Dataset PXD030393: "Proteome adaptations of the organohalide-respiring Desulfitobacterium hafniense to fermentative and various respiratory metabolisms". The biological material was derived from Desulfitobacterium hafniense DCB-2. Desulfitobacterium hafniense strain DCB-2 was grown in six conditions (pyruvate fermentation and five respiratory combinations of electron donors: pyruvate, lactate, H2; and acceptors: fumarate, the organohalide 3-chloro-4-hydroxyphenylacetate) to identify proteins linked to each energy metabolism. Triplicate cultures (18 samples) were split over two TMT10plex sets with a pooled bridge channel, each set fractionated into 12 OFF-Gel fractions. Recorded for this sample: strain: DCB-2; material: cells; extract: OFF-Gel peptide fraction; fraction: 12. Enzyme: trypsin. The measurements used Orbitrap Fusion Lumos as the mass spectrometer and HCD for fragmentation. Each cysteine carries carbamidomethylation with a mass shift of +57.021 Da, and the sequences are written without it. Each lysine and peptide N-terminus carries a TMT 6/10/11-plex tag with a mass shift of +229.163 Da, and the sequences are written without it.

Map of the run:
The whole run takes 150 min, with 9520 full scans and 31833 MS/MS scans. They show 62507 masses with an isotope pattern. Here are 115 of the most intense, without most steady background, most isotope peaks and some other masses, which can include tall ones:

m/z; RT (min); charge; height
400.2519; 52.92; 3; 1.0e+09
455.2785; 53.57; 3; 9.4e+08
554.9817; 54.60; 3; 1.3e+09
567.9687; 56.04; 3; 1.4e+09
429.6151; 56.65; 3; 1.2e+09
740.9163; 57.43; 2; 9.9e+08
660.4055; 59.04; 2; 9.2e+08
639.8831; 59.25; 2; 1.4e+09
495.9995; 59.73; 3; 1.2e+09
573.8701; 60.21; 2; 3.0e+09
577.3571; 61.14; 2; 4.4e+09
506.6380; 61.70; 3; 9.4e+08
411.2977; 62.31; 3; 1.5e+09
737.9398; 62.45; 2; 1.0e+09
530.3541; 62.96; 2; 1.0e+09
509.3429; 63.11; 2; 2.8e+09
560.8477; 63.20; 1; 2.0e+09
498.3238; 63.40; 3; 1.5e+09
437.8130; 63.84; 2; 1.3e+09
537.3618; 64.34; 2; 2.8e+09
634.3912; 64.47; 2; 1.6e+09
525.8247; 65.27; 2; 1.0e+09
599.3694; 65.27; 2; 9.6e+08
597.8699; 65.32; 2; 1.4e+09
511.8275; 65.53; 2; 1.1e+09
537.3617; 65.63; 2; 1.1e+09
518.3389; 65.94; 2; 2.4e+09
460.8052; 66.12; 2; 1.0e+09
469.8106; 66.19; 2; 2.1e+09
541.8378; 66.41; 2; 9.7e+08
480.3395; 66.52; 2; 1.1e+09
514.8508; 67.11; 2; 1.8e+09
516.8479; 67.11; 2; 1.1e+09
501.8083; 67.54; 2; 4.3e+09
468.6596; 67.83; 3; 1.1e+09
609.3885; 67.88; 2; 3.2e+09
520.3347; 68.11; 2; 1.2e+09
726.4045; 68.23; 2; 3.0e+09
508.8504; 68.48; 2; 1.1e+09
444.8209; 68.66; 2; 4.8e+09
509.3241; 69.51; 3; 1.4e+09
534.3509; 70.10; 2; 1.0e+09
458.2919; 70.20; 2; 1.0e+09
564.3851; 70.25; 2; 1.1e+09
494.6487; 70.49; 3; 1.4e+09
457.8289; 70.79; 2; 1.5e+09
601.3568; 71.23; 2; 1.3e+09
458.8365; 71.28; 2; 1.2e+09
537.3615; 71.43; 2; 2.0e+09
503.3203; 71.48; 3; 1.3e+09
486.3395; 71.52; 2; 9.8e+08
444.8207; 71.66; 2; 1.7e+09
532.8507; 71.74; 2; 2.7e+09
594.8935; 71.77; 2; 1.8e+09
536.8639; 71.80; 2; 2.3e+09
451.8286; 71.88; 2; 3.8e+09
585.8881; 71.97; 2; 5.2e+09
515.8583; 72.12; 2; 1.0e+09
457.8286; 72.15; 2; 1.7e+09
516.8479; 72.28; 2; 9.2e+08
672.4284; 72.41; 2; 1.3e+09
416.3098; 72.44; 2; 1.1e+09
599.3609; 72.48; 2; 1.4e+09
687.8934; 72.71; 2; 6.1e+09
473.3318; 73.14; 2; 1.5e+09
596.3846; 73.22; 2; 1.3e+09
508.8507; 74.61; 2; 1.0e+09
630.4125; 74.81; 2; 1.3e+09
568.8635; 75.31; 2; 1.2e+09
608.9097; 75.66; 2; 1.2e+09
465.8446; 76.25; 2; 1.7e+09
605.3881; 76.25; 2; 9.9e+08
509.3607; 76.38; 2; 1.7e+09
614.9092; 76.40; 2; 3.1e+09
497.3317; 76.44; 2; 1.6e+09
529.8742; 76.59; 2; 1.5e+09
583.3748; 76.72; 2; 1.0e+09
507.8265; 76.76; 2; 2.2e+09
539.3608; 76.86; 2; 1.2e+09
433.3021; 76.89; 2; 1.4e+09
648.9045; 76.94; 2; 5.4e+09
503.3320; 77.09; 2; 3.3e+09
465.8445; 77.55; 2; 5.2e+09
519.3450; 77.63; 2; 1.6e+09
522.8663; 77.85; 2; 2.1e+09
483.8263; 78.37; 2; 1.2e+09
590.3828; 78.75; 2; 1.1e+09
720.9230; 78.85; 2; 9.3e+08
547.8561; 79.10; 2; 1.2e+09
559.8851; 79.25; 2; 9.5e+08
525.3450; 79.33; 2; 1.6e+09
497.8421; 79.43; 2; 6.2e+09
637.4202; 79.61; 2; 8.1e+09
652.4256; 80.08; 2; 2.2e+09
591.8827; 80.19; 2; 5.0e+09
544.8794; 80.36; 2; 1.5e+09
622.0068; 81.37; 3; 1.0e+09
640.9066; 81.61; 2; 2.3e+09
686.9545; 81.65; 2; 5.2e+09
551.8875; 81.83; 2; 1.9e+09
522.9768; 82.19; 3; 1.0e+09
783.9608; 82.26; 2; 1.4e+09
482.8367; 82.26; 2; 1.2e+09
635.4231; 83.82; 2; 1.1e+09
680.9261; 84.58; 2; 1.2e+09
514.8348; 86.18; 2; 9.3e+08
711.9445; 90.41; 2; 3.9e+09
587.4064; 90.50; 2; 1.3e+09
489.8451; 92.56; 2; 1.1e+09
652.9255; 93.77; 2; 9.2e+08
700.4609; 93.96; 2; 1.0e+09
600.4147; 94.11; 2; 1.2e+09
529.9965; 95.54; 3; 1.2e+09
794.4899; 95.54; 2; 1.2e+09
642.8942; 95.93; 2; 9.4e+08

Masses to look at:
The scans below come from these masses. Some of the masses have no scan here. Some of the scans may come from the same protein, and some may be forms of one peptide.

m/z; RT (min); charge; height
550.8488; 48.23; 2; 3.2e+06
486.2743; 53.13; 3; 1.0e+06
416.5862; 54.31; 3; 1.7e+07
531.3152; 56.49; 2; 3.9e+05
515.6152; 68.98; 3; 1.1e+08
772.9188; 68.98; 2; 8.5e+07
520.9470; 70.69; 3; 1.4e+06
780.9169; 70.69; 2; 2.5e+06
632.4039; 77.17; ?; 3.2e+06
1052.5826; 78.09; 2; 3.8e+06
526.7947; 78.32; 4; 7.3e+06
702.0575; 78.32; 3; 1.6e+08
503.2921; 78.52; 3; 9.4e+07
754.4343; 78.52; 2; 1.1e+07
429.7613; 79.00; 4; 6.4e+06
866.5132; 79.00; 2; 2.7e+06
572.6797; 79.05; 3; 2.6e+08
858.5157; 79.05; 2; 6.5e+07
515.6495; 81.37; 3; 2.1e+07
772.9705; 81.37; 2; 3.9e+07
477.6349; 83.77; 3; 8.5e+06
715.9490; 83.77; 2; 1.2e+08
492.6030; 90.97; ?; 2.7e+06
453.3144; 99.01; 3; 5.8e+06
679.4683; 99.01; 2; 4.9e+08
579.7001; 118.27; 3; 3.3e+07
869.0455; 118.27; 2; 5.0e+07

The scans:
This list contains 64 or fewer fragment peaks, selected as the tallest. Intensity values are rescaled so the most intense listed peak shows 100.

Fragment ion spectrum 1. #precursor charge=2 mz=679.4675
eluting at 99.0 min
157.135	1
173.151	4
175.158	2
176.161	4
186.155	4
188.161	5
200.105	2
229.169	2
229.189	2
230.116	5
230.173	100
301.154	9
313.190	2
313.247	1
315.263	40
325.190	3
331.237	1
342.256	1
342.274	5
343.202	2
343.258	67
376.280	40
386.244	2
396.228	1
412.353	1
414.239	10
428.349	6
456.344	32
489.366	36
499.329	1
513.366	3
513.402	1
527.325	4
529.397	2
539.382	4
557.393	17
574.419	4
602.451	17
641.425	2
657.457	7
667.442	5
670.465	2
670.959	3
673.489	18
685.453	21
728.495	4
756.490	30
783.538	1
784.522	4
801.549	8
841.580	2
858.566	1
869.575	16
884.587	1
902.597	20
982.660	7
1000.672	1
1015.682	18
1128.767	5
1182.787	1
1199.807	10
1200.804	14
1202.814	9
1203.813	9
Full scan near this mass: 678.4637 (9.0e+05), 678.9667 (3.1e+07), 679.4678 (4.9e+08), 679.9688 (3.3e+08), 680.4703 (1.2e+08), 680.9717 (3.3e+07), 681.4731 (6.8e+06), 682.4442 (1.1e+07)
Peak assignments:
376.280 → y1
489.366 → y2
602.451 → y3
673.489 → y4
801.549 → y5
902.597 → y6
1015.682 → y7
343.258 → b1
456.344 → b2
557.393 → b3
685.453 → b4
756.490 → b5
869.575 → b6
982.660 → b7
784.522 → y5-NH3
884.587 → y6-H2O
539.382 → b3-H2O
667.442 → b4-H2O
315.263 → a1
428.349 → a2
529.397 → a3
657.457 → a4
728.495 → a5
841.580 → a6
670.465 → parent-H2O++
670.959 → parent-NH3++
200.105 → internal QA
230.116 → internal TQ
301.154 → internal TQA
313.190 → internal QAI
325.190 → internal ITQ-H2O
343.202 → internal ITQ
414.239 → internal ITQA
230.173 → tag ion
Top candidate: IITQAILK
Estimated probability: 99%
Alternatives: none close

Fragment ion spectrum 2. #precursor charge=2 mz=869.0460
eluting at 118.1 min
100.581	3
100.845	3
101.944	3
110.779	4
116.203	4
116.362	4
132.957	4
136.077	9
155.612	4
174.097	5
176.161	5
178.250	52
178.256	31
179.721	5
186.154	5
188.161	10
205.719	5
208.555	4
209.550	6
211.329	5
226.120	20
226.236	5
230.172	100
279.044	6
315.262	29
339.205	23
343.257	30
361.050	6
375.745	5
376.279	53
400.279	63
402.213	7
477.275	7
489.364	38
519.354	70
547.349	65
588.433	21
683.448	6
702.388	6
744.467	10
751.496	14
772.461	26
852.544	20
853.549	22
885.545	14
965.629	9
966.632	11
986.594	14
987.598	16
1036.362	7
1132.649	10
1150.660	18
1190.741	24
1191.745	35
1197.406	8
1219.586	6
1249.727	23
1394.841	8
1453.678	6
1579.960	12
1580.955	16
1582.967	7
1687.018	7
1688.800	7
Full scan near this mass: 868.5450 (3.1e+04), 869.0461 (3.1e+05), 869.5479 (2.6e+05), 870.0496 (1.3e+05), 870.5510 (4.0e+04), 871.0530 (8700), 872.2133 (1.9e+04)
Peak assignments:
376.279 → y1
489.364 → y2
588.433 → y3
751.496 → y4
852.544 → y5
965.629 → y6
1190.741 → y8
1394.841 → y10
343.257 → b1
400.279 → b2
547.349 → b3
772.461 → b5
885.545 → b6
986.594 → b7
315.262 → a1
519.354 → a3
744.467 → a5
226.120 → internal PQ
339.205 → internal PQL
477.275 → internal LTYV
702.388 → internal PQLTYV
136.077 → imm Y
230.172 → tag ion
853.549 → y5 isotope
966.632 → y6 isotope
987.598 → b7 isotope
1191.745 → y8 isotope
Top candidate: LGFPQLTYVIK
Estimated probability: 99%
Alternatives: none close

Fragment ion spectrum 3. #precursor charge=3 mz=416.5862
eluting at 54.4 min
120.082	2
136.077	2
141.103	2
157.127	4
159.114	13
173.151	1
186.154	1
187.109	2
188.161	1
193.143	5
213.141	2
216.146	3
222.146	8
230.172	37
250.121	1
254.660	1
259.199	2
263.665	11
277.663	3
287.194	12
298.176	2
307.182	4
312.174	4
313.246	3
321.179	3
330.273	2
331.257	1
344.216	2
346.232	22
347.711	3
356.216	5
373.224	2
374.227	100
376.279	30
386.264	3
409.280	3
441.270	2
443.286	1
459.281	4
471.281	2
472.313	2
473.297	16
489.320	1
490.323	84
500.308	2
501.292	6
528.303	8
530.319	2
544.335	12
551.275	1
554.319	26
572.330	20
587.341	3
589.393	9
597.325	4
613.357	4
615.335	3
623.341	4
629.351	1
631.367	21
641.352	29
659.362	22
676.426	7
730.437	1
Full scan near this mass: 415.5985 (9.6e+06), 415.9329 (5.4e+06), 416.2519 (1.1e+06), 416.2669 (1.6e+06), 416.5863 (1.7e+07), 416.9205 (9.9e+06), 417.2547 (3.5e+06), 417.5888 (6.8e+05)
Peak assignments:
376.279 → y1
490.323 → y2
589.393 → y3
676.426 → y4
287.194 → b1
374.227 → b2
471.281 → b3
572.330 → b4
659.362 → b5
472.313 → y2-H2O
473.297 → y2-NH3
356.216 → b2-H2O
554.319 → b4-H2O
641.352 → b5-H2O
259.199 → a1
346.232 → a2
443.286 → a3
544.335 → a4
631.367 → a5
159.114 → internal SV-CO
187.109 → internal SV
230.172 → tag ion
Top candidate: GSPTSVNK
Estimated probability: 99%
Alternatives: none close

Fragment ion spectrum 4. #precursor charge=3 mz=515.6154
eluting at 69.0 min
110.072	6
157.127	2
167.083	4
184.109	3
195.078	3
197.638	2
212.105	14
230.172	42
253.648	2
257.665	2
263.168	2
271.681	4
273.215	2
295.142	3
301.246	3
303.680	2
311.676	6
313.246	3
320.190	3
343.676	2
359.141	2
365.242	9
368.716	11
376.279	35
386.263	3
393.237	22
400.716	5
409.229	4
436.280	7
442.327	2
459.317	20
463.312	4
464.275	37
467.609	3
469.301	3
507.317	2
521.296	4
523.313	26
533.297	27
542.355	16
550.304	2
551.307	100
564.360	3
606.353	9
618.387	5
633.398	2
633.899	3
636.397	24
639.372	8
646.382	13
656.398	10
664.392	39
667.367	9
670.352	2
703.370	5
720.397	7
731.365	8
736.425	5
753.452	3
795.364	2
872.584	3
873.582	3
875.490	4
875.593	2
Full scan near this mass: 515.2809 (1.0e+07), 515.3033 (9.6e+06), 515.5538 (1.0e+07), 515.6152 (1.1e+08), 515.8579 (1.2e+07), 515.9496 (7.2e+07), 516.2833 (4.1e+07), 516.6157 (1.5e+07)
Peak assignments:
376.279 → y1
523.313 → y2
670.352 → y3
393.237 → b1
464.275 → b2
551.307 → b3
664.392 → b4
875.490 → b6
459.317 → y2-CH4SO
253.648 → y2-NH3++
606.353 → y3-CH4SO
720.397 → y4-CH4SO
533.297 → b3-H2O
646.382 → b4-H2O
365.242 → a1
436.280 → a2
636.397 → a4
184.109 → internal PN-CO
212.105 → internal PN
359.141 → internal PNM[+15.9949]
230.172 → tag ion
Top candidate: YASLPNM[+15.9949]M[+15.9949]K
Estimated probability: 99%
Alternatives: none close

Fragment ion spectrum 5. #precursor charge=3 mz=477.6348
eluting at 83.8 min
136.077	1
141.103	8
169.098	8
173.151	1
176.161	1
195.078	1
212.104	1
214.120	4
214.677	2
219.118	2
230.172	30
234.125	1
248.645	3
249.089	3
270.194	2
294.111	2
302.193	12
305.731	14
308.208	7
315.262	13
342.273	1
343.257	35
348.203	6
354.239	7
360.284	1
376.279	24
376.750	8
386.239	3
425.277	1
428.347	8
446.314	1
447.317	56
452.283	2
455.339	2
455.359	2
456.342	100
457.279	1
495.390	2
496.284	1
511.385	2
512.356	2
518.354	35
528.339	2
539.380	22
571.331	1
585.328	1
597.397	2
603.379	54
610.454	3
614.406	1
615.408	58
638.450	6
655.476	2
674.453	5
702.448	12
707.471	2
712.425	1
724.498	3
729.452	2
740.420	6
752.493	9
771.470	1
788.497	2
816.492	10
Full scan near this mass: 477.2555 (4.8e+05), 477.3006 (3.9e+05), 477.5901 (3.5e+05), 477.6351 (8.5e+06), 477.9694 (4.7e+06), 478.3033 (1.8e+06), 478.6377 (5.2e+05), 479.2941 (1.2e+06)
Peak assignments:
376.279 → y1
447.317 → y2
518.354 → y3
615.408 → y4
308.208 → y4++
729.452 → y5
343.257 → b1
456.342 → b2
603.379 → b3
702.448 → b4
816.492 → b5
597.397 → y4-H2O
712.425 → y5-NH3
539.380 → b3-CH4SO
638.450 → b4-CH4SO
752.493 → b5-CH4SO
315.262 → a1
428.347 → a2
674.453 → a4
788.497 → a5
141.103 → internal PA-CO
169.098 → internal PA
212.104 → internal NP
214.120 → internal VN
230.172 → tag ion
Top candidate: IIM[+15.9949]VNPAAK
Estimated probability: 99%
Alternatives: none close

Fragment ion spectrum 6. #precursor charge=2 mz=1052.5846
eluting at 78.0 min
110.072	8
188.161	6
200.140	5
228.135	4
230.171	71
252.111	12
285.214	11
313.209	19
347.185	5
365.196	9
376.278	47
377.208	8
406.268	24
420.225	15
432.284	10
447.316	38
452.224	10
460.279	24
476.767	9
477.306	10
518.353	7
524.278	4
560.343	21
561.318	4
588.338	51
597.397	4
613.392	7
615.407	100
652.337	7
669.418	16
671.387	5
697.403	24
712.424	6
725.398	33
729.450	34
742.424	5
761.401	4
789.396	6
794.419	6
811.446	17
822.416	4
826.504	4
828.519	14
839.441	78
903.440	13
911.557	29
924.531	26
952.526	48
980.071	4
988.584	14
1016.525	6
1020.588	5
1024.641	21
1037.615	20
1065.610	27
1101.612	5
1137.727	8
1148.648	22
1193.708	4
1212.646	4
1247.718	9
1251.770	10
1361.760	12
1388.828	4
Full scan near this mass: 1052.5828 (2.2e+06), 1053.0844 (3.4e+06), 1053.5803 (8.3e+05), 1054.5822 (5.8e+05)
Against scan 5, the neutral mass is about 673.27 Da heavier. The peaks in common include scan 5's y1, y2, y3, y4 and y5. Shifted by that mass: that scan's b1 to 1016.525 (b6 here).
Peak assignments:
376.278 → y1
447.316 → y2
518.353 → y3
615.407 → y4
729.450 → y5
828.519 → y6
377.208 → b1
524.278 → b2
652.337 → b3
789.396 → b4
903.440 → b5
1016.525 → b6
597.397 → y4-H2O
712.424 → y5-NH3
911.557 → y7-CH4SO
1024.641 → y8-CH4SO
1137.727 → y9-CH4SO
1251.770 → y10-CH4SO
1388.828 → y11-CH4SO
460.279 → b2-CH4SO
588.338 → b3-CH4SO
725.398 → b4-CH4SO
839.441 → b5-CH4SO
952.526 → b6-CH4SO
1065.610 → b7-CH4SO
1212.646 → b8-CH4SO
761.401 → a4
1020.588 → parent-CH4SO++
365.196 → internal HNI
110.072 → imm H
230.171 → tag ion
Top candidate: M[+15.9949]FQHNIIM[+15.9949]VNPAAK
Estimated probability: 99%
Alternatives: none close

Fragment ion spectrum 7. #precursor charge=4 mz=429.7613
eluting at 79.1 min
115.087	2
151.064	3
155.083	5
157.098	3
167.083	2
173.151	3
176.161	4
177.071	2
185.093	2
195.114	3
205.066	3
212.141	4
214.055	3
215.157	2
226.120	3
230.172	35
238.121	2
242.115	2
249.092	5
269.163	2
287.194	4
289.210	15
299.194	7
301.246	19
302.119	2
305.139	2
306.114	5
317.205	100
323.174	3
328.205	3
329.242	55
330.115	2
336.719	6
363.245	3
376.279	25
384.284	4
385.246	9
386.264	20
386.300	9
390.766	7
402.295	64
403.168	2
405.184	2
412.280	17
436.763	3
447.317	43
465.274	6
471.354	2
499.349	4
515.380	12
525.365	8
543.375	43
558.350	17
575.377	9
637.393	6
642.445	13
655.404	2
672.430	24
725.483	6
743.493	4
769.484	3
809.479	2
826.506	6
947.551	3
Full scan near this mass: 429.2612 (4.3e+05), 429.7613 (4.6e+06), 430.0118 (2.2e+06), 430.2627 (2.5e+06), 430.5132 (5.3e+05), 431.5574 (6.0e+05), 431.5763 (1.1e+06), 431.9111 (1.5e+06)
Peak assignments:
376.279 → y1
447.317 → y2
575.377 → y3
672.430 → y4
336.719 → y4++
769.484 → y5
385.246 → y5++
826.506 → y6
329.242 → b1
543.375 → b3
642.445 → b4
743.493 → b5
947.551 → b7
558.350 → y3-NH3
655.404 → y4-NH3
328.205 → y4-NH3++
809.479 → y6-NH3
412.280 → b2-H2O
525.365 → b3-H2O
725.483 → b5-H2O
301.246 → a1
402.295 → a2
515.380 → a3
155.083 → internal GP
177.071 → internal M[+15.9949]G-CO
195.114 → internal PP
205.066 → internal M[+15.9949]G
226.120 → internal PQ
249.092 → internal TM[+15.9949]
302.119 → internal M[+15.9949]GP
306.114 → internal TM[+15.9949]G
323.174 → internal PPQ
403.168 → internal TM[+15.9949]GP
405.184 → internal VTM[+15.9949]G
230.172 → tag ion
Top candidate: VTIVTM[+15.9949]GPPQAK
Estimated probability: 99%
Alternatives: none close

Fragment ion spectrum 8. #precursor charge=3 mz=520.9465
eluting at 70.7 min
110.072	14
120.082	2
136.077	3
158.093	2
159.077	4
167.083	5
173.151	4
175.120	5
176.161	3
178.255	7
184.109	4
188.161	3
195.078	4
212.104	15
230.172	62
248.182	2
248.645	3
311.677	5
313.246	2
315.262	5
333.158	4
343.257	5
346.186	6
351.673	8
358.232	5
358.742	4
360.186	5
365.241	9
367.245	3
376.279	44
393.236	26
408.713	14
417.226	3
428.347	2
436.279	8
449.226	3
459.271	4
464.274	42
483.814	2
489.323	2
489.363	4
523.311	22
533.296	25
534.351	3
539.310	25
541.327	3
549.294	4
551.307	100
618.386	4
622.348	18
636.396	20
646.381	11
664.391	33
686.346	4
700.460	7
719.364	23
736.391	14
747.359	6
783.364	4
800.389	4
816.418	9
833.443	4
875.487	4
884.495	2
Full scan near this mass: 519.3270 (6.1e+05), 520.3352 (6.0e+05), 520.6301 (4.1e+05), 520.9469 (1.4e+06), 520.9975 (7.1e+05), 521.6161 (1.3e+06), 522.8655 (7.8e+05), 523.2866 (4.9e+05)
Against scan 4, this peptide measures about 15.99 Da heavier. The peaks in common include scan 4's b1, b2, b3, b4, b6 and y1. Shifted by that mass: that scan's y2 to 539.310, y3 to 686.346.
Peak assignments:
376.279 → y1
539.310 → y2
686.346 → y3
800.389 → y4
449.226 → y5++
393.236 → b1
464.274 → b2
551.307 → b3
664.391 → b4
875.487 → b6
622.348 → y3-CH4SO
736.391 → y4-CH4SO
783.364 → y4-NH3
833.443 → y5-CH4SO
417.226 → y5-CH4SO++
533.296 → b3-H2O
646.381 → b4-H2O
365.241 → a1
436.279 → a2
523.311 → a3
636.396 → a4
159.077 → internal AS
184.109 → internal PN-CO
212.104 → internal PN
136.077 → imm Y
230.172 → tag ion
Top candidate: YASLPNM[+15.9949]M[+31.9898]K
Estimated probability: 90%
Alternatives: none close

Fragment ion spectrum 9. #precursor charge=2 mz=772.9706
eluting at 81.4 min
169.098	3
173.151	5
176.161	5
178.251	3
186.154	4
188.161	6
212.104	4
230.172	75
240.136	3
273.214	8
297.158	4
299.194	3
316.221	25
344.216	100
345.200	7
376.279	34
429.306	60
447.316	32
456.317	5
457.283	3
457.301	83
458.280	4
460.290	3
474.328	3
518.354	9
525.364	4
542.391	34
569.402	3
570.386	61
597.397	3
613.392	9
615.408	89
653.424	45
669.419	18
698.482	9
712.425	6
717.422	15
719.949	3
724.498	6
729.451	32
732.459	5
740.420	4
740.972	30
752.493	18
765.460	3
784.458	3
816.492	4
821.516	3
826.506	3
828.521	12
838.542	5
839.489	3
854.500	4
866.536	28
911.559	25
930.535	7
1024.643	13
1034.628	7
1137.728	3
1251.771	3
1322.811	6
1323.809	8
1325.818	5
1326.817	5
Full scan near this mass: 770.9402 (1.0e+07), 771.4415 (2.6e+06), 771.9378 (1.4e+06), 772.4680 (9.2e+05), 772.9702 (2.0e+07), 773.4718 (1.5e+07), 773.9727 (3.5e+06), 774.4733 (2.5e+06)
Against scan 5, this peptide measures about 114.04 Da heavier. Recurring here: scan 5's y1, y2, y3, y4 and y5. Shifted by that mass: that scan's b1 to 457.301 (b2 here), b2 to 570.386 (b3 here), b3 to 717.422 (b4 here), b4 to 816.492 (b5 here), b5 to 930.535 (b6 here).
Peak assignments:
376.279 → y1
447.316 → y2
518.354 → y3
615.408 → y4
729.451 → y5
828.521 → y6
344.216 → b1
457.301 → b2
570.386 → b3
717.422 → b4
816.492 → b5
930.535 → b6
597.397 → y4-H2O
712.425 → y5-NH3
911.559 → y7-CH4SO
1024.643 → y8-CH4SO
1137.728 → y9-CH4SO
653.424 → b4-CH4SO
752.493 → b5-CH4SO
866.536 → b6-CH4SO
1034.628 → b8-CH4SO
316.221 → a1
429.306 → a2
542.391 → a3
740.972 → parent-CH4SO++
169.098 → internal PA
212.104 → internal NP
240.136 → internal PAA
230.172 → tag ion
Top candidate: NIIM[+15.9949]VNPAAK
Estimated probability: 99%
Alternatives: none close

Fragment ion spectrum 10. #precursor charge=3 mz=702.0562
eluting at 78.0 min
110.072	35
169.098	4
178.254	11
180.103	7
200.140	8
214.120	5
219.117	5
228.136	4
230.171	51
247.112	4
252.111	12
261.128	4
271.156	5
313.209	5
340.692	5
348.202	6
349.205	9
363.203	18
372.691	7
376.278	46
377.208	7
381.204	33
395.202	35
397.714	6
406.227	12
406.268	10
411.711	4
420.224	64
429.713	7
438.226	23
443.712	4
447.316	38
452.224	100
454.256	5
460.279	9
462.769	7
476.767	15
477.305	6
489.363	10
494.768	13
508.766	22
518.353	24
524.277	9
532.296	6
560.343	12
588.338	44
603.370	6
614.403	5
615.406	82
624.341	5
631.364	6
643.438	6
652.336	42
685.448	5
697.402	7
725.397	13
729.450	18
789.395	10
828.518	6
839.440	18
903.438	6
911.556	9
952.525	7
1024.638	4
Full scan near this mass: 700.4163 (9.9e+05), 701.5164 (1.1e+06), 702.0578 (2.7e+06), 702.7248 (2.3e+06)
The same neutral mass as scan 6, at another charge and at about the same time. Shared peaks include scan 6's b4, b5, y1, y2, y3, y4, y5 and y6.
Peak assignments:
376.278 → y1
447.316 → y2
518.353 → y3
615.406 → y4
729.450 → y5
828.518 → y6
377.208 → b1
524.277 → b2
652.336 → b3
789.395 → b4
395.202 → b4++
903.438 → b5
452.224 → b5++
508.766 → b6++
911.556 → y7-CH4SO
1024.638 → y8-CH4SO
460.279 → b2-CH4SO
588.338 → b3-CH4SO
725.397 → b4-CH4SO
839.440 → b5-CH4SO
443.712 → b5-NH3++
952.525 → b6-CH4SO
624.341 → a3
169.098 → internal PA
200.140 → internal NI-CO
214.120 → internal VN
219.117 → internal M[+15.9949]V-CO
228.136 → internal NI
247.112 → internal M[+15.9949]V
252.111 → internal HN
261.128 → internal IM[+15.9949]
110.072 → imm H
230.171 → tag ion
Top candidate: M[+15.9949]FQHNIIM[+15.9949]VNPAAK
Estimated probability: 99%
Alternatives: none close

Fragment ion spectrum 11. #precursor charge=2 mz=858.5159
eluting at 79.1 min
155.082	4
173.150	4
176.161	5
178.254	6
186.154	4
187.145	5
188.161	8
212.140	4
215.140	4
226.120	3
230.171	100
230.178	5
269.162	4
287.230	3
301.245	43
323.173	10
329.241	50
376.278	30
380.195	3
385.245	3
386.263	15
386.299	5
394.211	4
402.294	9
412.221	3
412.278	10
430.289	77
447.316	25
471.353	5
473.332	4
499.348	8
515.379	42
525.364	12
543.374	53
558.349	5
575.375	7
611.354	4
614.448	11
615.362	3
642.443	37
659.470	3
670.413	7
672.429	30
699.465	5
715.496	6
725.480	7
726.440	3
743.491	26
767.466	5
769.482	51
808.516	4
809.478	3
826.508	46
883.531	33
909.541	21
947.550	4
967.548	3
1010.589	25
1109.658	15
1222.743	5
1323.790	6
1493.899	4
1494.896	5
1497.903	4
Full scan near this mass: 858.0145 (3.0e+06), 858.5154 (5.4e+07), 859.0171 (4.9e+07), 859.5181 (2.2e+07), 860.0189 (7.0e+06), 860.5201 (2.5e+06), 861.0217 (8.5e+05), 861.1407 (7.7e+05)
The same neutral mass as scan 7, at another charge and at about the same time. The peaks in common include scan 7's b5, b7, y1, y2, y3, y4, y5 and y6.
Peak assignments:
376.278 → y1
447.316 → y2
575.375 → y3
672.429 → y4
769.482 → y5
826.508 → y6
329.241 → b1
430.289 → b2
543.374 → b3
642.443 → b4
743.491 → b5
947.550 → b7
558.349 → y3-NH3
809.478 → y6-NH3
909.541 → y7-CH4SO
1010.589 → y8-CH4SO
1109.658 → y9-CH4SO
1222.743 → y10-CH4SO
1323.790 → y11-CH4SO
412.278 → b2-H2O
525.364 → b3-H2O
725.480 → b5-H2O
301.245 → a1
402.294 → a2
515.379 → a3
614.448 → a4
715.496 → a5
155.082 → internal GP
187.145 → internal TI-CO
215.140 → internal TI
226.120 → internal PQ
323.173 → internal PPQ
380.195 → internal GPPQ
394.211 → internal PPQA
230.171 → tag ion
Top candidate: VTIVTM[+15.9949]GPPQAK
Estimated probability: 99%
Alternatives: none close

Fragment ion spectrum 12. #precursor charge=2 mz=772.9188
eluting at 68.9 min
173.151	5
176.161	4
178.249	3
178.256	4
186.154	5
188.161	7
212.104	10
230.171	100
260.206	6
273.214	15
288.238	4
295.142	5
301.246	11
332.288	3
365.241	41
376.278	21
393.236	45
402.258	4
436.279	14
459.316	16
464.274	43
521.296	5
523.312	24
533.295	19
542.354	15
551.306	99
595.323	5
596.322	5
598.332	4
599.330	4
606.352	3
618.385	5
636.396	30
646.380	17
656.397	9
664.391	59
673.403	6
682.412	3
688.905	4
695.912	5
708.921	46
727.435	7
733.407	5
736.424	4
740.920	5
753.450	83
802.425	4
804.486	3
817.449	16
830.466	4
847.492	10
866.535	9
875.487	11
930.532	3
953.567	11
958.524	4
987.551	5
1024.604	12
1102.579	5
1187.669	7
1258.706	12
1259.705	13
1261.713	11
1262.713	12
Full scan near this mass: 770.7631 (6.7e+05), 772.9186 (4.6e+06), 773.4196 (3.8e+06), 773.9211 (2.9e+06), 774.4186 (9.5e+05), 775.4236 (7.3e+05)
The same neutral mass as scan 4, in a different charge state and at about the same time. Shared peaks include scan 4's b1, b2, b3, b4, b6, y1 and y2.
Peak assignments:
376.278 → y1
523.312 → y2
393.236 → b1
464.274 → b2
551.306 → b3
664.391 → b4
875.487 → b6
459.316 → y2-CH4SO
606.352 → y3-CH4SO
817.449 → y5-CH4SO
930.532 → y6-CH4SO
533.295 → b3-H2O
646.380 → b4-H2O
958.524 → b7-CH4SO
365.241 → a1
436.279 → a2
636.396 → a4
847.492 → a6
740.920 → parent-CH4SO++
230.171 → tag ion
Top candidate: YASLPNM[+15.9949]M[+15.9949]K
Estimated probability: 99%
Alternatives: none close

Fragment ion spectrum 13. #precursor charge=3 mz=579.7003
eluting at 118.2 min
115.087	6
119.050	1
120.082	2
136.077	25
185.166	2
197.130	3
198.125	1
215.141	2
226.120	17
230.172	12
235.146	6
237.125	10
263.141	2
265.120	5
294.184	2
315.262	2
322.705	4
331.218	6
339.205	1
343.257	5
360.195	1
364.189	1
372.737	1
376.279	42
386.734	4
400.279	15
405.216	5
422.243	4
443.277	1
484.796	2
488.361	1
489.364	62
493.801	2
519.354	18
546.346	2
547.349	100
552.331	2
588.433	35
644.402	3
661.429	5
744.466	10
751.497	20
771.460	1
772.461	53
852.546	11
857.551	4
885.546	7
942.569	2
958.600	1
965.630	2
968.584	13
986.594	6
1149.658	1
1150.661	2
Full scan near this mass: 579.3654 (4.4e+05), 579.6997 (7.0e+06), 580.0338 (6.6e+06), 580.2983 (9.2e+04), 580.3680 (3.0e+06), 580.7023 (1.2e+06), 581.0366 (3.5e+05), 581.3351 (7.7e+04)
The same neutral mass as scan 2, in a different charge state and at about the same time. Recurring here: scan 2's b6, b7, y1, y2, y3, y4, y5 and y6.
Peak assignments:
376.279 → y1
489.364 → y2
588.433 → y3
751.497 → y4
852.546 → y5
965.630 → y6
343.257 → b1
400.279 → b2
547.349 → b3
644.402 → b4
772.461 → b5
885.546 → b6
986.594 → b7
1149.658 → b8
968.584 → b7-H2O
315.262 → a1
519.354 → a3
744.466 → a5
857.551 → a6
958.600 → a7
197.130 → internal LT-H2O
198.125 → internal PQ-CO
215.141 → internal LT
226.120 → internal PQ
235.146 → internal YV-CO
237.125 → internal TY-CO
263.141 → internal YV
265.120 → internal TY
339.205 → internal PQL
364.189 → internal TYV
120.082 → imm F
136.077 → imm Y
230.172 → tag ion
1150.661 → b8 isotope
Top candidate: LGFPQLTYVIK
Estimated probability: 99%
Alternatives: none close

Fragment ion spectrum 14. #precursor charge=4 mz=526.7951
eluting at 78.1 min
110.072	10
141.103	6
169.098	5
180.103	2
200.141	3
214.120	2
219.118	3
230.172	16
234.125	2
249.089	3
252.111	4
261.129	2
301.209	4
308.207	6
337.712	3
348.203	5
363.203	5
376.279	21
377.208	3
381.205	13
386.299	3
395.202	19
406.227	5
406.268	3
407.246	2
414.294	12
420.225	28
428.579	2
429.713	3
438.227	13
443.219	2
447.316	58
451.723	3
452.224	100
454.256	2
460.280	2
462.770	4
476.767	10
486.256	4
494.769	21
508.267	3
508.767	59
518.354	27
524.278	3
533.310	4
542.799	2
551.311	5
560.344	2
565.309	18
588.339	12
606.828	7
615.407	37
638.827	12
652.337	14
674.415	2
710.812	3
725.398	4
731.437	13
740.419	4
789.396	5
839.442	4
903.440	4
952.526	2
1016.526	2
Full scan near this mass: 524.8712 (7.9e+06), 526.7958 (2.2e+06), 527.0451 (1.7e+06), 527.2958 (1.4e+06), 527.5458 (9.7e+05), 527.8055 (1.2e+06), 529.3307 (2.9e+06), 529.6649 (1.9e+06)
Same neutral mass as scan 6, at another charge and at about the same time. Shared peaks include scan 6's b3, b4, b5, b6, y1, y2, y3 and y4.
Peak assignments:
376.279 → y1
447.316 → y2
518.354 → y3
615.407 → y4
308.207 → y4++
377.208 → b1
524.278 → b2
652.337 → b3
789.396 → b4
395.202 → b4++
903.440 → b5
452.224 → b5++
1016.526 → b6
508.767 → b6++
565.309 → b7++
638.827 → b8++
460.280 → b2-CH4SO
588.339 → b3-CH4SO
725.398 → b4-CH4SO
839.442 → b5-CH4SO
443.219 → b5-H2O++
952.526 → b6-CH4SO
141.103 → internal PA-CO
169.098 → internal PA
214.120 → internal VN
252.111 → internal HN
261.129 → internal IM[+15.9949]
110.072 → imm H
230.172 → tag ion
Top candidate: M[+15.9949]FQHNIIM[+15.9949]VNPAAK
Estimated probability: 99%
Alternatives: none close

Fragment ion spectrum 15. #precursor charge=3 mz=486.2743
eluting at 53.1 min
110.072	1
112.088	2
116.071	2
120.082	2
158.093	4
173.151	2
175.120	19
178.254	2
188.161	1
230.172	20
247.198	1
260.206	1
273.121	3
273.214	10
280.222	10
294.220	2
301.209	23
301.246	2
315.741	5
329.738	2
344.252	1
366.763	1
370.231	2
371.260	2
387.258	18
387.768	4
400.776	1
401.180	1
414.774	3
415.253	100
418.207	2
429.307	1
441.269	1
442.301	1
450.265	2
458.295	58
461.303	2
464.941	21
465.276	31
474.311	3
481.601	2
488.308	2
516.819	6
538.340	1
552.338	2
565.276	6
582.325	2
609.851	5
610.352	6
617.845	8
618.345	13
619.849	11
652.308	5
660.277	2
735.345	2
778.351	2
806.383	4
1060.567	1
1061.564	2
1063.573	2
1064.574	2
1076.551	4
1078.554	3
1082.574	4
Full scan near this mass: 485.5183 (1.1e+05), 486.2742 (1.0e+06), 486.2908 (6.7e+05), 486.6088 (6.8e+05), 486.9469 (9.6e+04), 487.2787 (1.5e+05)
Peak assignments:
175.120 → y1
418.207 → y4
565.276 → y5
652.308 → y6
294.220 → b1++
329.738 → b2++
158.093 → y1-NH3
273.121 → y2-NH3
401.180 → y4-NH3
735.345 → y7-CH4SO
806.383 → y8-CH4SO
464.941 → parent-CH4SO+++
112.088 → imm R-NH3
120.082 → imm F
230.172 → tag ion
465.276 → parent-CH4SO+++ isotope
Top candidate: KAM[+15.9949]SFGADR
Estimated probability: 90%
Alternatives: none close

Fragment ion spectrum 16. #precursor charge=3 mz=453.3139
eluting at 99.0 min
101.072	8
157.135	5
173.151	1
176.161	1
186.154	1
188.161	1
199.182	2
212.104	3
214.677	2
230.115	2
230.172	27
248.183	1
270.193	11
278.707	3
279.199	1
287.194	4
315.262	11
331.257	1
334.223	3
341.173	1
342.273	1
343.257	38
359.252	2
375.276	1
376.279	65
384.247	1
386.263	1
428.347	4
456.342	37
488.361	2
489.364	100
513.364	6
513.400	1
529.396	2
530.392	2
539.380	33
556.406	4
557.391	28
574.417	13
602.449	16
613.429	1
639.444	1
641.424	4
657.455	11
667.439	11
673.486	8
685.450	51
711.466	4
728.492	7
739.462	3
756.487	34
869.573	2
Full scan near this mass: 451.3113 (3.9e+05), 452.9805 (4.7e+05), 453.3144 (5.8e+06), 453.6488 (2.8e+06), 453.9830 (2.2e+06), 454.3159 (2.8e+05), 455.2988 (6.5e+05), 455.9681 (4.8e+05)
The same neutral mass as scan 1, in a different charge state and at about the same time. The peaks in common include scan 1's b3, b4, b5, b6, y1, y2, y3 and y4.
Peak assignments:
376.279 → y1
489.364 → y2
602.449 → y3
673.486 → y4
343.257 → b1
456.342 → b2
557.391 → b3
685.450 → b4
756.487 → b5
869.573 → b6
359.252 → y1-NH3
539.380 → b3-H2O
667.439 → b4-H2O
739.462 → b5-NH3
315.262 → a1
428.347 → a2
529.396 → a3
657.455 → a4
728.492 → a5
212.104 → internal TQ-H2O
230.115 → internal TQ
101.072 → imm Q
230.172 → tag ion
Top candidate: IITQAILK
Estimated probability: 99%
Alternatives: none close

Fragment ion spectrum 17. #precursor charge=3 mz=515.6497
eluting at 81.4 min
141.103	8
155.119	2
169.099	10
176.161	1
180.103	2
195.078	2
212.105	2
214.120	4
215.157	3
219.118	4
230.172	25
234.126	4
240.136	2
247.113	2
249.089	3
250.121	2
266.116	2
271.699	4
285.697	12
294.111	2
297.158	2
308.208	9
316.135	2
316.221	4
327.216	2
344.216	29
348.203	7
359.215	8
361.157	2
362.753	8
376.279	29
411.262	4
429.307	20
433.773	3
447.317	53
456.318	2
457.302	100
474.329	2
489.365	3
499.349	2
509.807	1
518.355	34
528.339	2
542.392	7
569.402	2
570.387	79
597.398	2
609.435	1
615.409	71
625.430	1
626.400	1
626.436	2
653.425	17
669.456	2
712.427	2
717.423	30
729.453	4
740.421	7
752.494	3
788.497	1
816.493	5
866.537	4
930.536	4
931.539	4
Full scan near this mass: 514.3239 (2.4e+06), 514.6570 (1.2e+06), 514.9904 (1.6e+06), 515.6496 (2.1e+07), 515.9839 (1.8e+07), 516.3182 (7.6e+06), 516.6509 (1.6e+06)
Same neutral mass as scan 9, in a different charge state and at about the same time. The peaks in common include scan 9's b4, b5, b6, y1, y2, y3, y4 and y5.
Peak assignments:
376.279 → y1
447.317 → y2
518.355 → y3
615.409 → y4
308.208 → y4++
729.453 → y5
344.216 → b1
457.302 → b2
570.387 → b3
717.423 → b4
816.493 → b5
930.536 → b6
597.398 → y4-H2O
712.427 → y5-NH3
653.425 → b4-CH4SO
752.494 → b5-CH4SO
866.537 → b6-CH4SO
316.221 → a1
429.307 → a2
542.392 → a3
788.497 → a5
141.103 → internal PA-CO
169.099 → internal PA
212.105 → internal NP
214.120 → internal VN
219.118 → internal M[+15.9949]V-CO
240.136 → internal PAA
247.113 → internal M[+15.9949]V
361.157 → internal M[+15.9949]VN
230.172 → tag ion
931.539 → b6 isotope
Top candidate: NIIM[+15.9949]VNPAAK
Estimated probability: 99%
Alternatives: none close

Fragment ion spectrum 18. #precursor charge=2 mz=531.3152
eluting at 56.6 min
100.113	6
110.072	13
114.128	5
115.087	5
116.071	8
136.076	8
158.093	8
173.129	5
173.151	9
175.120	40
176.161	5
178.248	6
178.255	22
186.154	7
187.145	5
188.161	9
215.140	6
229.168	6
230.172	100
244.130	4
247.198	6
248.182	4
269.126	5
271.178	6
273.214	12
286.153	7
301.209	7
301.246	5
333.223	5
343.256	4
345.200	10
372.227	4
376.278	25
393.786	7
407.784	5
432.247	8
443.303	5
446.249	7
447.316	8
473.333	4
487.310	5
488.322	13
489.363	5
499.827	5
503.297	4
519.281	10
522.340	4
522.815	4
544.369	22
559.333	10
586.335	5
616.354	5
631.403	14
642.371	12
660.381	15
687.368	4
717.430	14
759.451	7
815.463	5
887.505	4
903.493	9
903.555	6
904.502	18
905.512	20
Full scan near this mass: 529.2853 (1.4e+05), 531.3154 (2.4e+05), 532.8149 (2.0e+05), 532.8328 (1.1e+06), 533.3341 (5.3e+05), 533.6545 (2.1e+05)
Peak assignments:
175.120 → y1
503.297 → y4
717.430 → y6
345.200 → b1
446.249 → b2
559.333 → b3
660.381 → b4
759.451 → b5
887.505 → b6
158.093 → y1-NH3
286.153 → y2-NH3
642.371 → b4-H2O
230.172 → tag ion
Top candidate: DTITVQR
Estimated probability: 99%
Alternatives: none close

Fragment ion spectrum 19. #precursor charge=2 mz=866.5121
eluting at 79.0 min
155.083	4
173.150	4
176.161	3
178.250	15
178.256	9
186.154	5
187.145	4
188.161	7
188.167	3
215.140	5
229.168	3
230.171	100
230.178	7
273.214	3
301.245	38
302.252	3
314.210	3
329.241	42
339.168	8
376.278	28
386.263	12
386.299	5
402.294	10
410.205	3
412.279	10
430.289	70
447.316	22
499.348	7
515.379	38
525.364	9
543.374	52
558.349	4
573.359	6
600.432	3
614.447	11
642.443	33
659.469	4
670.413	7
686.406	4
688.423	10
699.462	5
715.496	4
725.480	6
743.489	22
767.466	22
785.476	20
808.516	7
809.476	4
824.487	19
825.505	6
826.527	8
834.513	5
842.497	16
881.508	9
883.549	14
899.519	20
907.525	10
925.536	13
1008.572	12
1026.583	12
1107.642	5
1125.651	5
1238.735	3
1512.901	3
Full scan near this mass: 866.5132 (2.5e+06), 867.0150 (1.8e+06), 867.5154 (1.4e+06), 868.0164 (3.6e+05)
Relative to scan 11, this peptide measures about 15.99 Da heavier. Shared peaks include that scan's b1, b2, b3, b4, b5, y1 and y2. Moved by the same mass: that scan's y4 to 688.423, y5 to 785.476, y6 to 842.497.
Peak assignments:
376.278 → y1
447.316 → y2
688.423 → y4
785.476 → y5
842.497 → y6
329.241 → b1
430.289 → b2
543.374 → b3
642.443 → b4
743.489 → b5
558.349 → y3-NH3
670.413 → y4-H2O
925.536 → y7-CH4SO
1125.651 → y9-CH4SO
1238.735 → y10-CH4SO
412.279 → b2-H2O
525.364 → b3-H2O
725.480 → b5-H2O
826.527 → b6-CH4SO
883.549 → b7-CH4SO
1026.583 → b8-H2O
301.245 → a1
402.294 → a2
515.379 → a3
614.447 → a4
715.496 → a5
834.513 → parent-CH4SO++
155.083 → internal GP
187.145 → internal TI-CO
215.140 → internal TI
314.210 → internal TIV
339.168 → internal PP[+15.9949]Q
410.205 → internal PP[+15.9949]QA
230.171 → tag ion
Top candidate: VTIVTM[+15.9949]GPP[+15.9949]QAK
Estimated probability: 75%
Alternatives: other, 25%

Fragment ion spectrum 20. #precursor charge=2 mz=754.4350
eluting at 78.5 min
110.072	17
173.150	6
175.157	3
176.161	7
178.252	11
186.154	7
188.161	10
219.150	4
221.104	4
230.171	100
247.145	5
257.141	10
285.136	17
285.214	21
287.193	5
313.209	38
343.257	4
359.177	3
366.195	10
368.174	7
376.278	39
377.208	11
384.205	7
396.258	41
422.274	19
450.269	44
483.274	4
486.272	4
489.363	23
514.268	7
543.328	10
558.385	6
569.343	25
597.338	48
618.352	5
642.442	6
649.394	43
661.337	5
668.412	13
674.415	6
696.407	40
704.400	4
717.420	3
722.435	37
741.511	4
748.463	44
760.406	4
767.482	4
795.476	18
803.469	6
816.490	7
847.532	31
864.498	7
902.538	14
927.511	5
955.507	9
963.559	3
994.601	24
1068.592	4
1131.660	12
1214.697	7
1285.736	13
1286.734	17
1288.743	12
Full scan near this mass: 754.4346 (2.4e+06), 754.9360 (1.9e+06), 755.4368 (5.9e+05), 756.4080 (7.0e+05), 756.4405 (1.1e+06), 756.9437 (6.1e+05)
Peak assignments:
376.278 → y1
489.363 → y2
649.394 → y3
748.463 → y4
847.532 → y5
994.601 → y6
1131.660 → y7
377.208 → b1
514.268 → b2
661.337 → b3
760.406 → b4
450.269 → b2-CH4SO
597.338 → b3-CH4SO
696.407 → b4-CH4SO
795.476 → b5-CH4SO
955.507 → b6-CH4SO
1068.592 → b7-CH4SO
486.272 → a2
722.435 → parent-CH4SO++
359.177 → internal VVC
384.205 → internal HFV
483.274 → internal HFVV
110.072 → imm H
230.171 → tag ion
Top candidate: M[+15.9949]HFVVCLK
Estimated probability: 99%
Alternatives: none close

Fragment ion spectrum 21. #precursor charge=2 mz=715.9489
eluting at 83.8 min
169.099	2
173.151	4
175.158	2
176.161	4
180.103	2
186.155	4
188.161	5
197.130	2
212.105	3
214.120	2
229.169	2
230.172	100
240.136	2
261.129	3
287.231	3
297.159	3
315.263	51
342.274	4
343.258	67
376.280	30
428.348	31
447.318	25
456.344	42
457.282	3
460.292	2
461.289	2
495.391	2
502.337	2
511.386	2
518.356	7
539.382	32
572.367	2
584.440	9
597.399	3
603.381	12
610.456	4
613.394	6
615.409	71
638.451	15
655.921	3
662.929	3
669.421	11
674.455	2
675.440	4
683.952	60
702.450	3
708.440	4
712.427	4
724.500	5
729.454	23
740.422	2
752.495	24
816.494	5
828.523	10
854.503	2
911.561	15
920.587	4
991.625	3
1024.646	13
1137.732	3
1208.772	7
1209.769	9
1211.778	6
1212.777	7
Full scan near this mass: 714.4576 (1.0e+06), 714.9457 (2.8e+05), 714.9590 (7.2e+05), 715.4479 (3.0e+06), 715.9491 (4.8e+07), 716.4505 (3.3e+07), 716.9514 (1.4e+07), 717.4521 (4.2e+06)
The same neutral mass as scan 5, at another charge and at about the same time. The peaks in common include scan 5's b3, b4, b5, y1, y2, y3, y4 and y5.
Peak assignments:
376.280 → y1
447.318 → y2
518.356 → y3
615.409 → y4
729.454 → y5
828.523 → y6
343.258 → b1
456.344 → b2
603.381 → b3
702.450 → b4
816.494 → b5
597.399 → y4-H2O
712.427 → y5-NH3
911.561 → y7-CH4SO
1024.646 → y8-CH4SO
539.382 → b3-CH4SO
638.451 → b4-CH4SO
752.495 → b5-CH4SO
920.587 → b7-CH4SO
991.625 → b8-CH4SO
315.263 → a1
428.348 → a2
674.455 → a4
683.952 → parent-CH4SO++
169.099 → internal PA
212.105 → internal NP
214.120 → internal VN
240.136 → internal PAA
261.129 → internal IM[+15.9949]
230.172 → tag ion
Top candidate: IIM[+15.9949]VNPAAK
Estimated probability: 99%
Alternatives: none close

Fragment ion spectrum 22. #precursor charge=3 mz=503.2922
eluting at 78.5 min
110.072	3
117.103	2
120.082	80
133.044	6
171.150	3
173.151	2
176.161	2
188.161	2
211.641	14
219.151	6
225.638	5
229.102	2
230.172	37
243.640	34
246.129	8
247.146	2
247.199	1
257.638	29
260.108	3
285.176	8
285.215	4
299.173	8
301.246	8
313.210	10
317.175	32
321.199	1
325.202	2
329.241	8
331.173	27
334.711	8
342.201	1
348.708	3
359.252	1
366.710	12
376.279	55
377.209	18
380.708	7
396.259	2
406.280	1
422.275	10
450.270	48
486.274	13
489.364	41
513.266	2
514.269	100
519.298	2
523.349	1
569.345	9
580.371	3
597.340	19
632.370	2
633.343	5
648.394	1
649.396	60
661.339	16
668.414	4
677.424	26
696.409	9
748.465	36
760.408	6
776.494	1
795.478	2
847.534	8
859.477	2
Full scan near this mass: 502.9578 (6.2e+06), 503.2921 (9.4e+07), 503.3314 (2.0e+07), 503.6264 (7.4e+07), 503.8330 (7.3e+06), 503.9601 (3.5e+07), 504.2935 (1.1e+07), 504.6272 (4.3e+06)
The same neutral mass as scan 20, in a different charge state and at about the same time. The peaks in common include that scan's b2, b3, b4, y1, y2, y3, y4 and y5.
Peak assignments:
376.279 → y1
489.364 → y2
649.396 → y3
325.202 → y3++
748.465 → y4
847.534 → y5
377.209 → b1
514.269 → b2
257.638 → b2++
661.339 → b3
331.173 → b3++
760.408 → b4
380.708 → b4++
859.477 → b5
359.252 → y1-NH3
632.370 → y3-NH3
450.270 → b2-CH4SO
597.340 → b3-CH4SO
696.409 → b4-CH4SO
795.478 → b5-CH4SO
486.274 → a2
633.343 → a3
219.151 → internal FV-CO
247.146 → internal FV
260.108 → internal VC
110.072 → imm H
120.082 → imm F
133.044 → imm C(cam)
230.172 → tag ion
Top candidate: M[+15.9949]HFVVCLK
Estimated probability: 99%
Alternatives: none close

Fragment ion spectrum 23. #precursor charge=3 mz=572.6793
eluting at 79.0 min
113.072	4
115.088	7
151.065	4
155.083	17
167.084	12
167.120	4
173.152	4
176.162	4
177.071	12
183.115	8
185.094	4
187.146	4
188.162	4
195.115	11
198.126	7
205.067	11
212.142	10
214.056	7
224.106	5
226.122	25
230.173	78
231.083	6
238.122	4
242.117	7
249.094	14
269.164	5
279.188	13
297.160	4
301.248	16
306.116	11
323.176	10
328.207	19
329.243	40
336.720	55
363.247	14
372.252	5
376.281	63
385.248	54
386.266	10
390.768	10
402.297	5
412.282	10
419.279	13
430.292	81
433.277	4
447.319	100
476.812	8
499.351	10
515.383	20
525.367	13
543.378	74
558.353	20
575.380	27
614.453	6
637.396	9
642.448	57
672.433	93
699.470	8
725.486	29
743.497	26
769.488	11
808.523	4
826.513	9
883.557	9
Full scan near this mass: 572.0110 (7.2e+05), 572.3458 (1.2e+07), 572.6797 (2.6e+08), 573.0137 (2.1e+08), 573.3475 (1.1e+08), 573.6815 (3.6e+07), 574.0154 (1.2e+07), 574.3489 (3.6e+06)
Same neutral mass as scan 7, in a different charge state and at about the same time. The peaks in common include scan 7's y1, y2, y3, y4, y4++, y5, y5++ and y6.
Peak assignments:
376.281 → y1
447.319 → y2
575.380 → y3
672.433 → y4
336.720 → y4++
769.488 → y5
385.248 → y5++
826.513 → y6
329.243 → b1
430.292 → b2
543.378 → b3
642.448 → b4
743.497 → b5
558.353 → y3-NH3
328.207 → y4-NH3++
412.282 → b2-H2O
525.367 → b3-H2O
725.486 → b5-H2O
883.557 → b7-CH4SO
301.248 → a1
402.297 → a2
515.383 → a3
614.453 → a4
155.083 → internal GP
167.120 → internal PP-CO
177.071 → internal M[+15.9949]G-CO
195.115 → internal PP
198.126 → internal PQ-CO
205.067 → internal M[+15.9949]G
226.122 → internal PQ
231.083 → internal TM[+15.9949]-H2O
249.094 → internal TM[+15.9949]
297.160 → internal PQA
306.116 → internal TM[+15.9949]G
323.176 → internal PPQ
230.173 → tag ion
Top candidate: VTIVTM[+15.9949]GPPQAK
Estimated probability: 99%
Alternatives: none close

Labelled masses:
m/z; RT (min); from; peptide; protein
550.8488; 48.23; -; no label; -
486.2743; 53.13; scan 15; KAM[+15.9949]SFGADR; Electron transfer flavoprotein small subunit (B8FX81)
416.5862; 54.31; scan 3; GSPTSVNK; Electron transfer flavoprotein small subunit (B8FX81)
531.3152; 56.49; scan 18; DTITVQR; Electron transfer flavoprotein small subunit (B8FX81)
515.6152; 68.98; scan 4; YASLPNM[+15.9949]M[+15.9949]K; Electron transfer flavoprotein small subunit (B8FX81)
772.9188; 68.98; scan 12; YASLPNM[+15.9949]M[+15.9949]K; Electron transfer flavoprotein small subunit (B8FX81)
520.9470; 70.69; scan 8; YASLPNM[+15.9949]M[+31.9898]K; Electron transfer flavoprotein small subunit (B8FX81)
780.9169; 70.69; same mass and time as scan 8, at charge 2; YASLPNM[+15.9949]M[+31.9898]K; Electron transfer flavoprotein small subunit (B8FX81)
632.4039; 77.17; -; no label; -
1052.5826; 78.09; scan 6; M[+15.9949]FQHNIIM[+15.9949]VNPAAK; Electron transfer flavoprotein small subunit (B8FX81)
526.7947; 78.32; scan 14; M[+15.9949]FQHNIIM[+15.9949]VNPAAK; Electron transfer flavoprotein small subunit (B8FX81)
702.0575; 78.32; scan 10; M[+15.9949]FQHNIIM[+15.9949]VNPAAK; Electron transfer flavoprotein small subunit (B8FX81)
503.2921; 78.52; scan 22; M[+15.9949]HFVVCLK; Electron transfer flavoprotein small subunit (B8FX81)
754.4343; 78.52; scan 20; M[+15.9949]HFVVCLK; Electron transfer flavoprotein small subunit (B8FX81)
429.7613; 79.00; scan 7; VTIVTM[+15.9949]GPPQAK; Electron transfer flavoprotein small subunit (B8FX81)
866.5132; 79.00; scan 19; VTIVTM[+15.9949]GPP[+15.9949]QAK (uncertain); Electron transfer flavoprotein small subunit (B8FX81), if the peptide is right
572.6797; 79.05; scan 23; VTIVTM[+15.9949]GPPQAK; Electron transfer flavoprotein small subunit (B8FX81)
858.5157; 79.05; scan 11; VTIVTM[+15.9949]GPPQAK; Electron transfer flavoprotein small subunit (B8FX81)
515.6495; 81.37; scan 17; NIIM[+15.9949]VNPAAK; Electron transfer flavoprotein small subunit (B8FX81)
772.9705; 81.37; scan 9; NIIM[+15.9949]VNPAAK; Electron transfer flavoprotein small subunit (B8FX81)
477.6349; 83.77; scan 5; IIM[+15.9949]VNPAAK; Electron transfer flavoprotein small subunit (B8FX81)
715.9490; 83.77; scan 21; IIM[+15.9949]VNPAAK; Electron transfer flavoprotein small subunit (B8FX81)
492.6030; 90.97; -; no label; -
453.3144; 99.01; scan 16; IITQAILK; Electron transfer flavoprotein small subunit (B8FX81)
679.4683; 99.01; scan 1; IITQAILK; Electron transfer flavoprotein small subunit (B8FX81)
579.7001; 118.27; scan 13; LGFPQLTYVIK; Electron transfer flavoprotein small subunit (B8FX81)
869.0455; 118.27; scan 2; LGFPQLTYVIK; Electron transfer flavoprotein small subunit (B8FX81)

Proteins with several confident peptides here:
- Scans 1, 2, 3, 4, 5, 6, 7, 8, 9, 10, 11, 12, 13, 14, 15, 16, 17, 18, 20, 21, 22 and 23: 11 peptides of Electron transfer flavoprotein small subunit (Dhaf_2776, B8FX81). These scans cover residues 1-8, 56-67, 72-80, 100-107, 139-149, 156-162, 190-198, 223-230 and 260-273 of its 277 residues. Scan 19 may belong here too.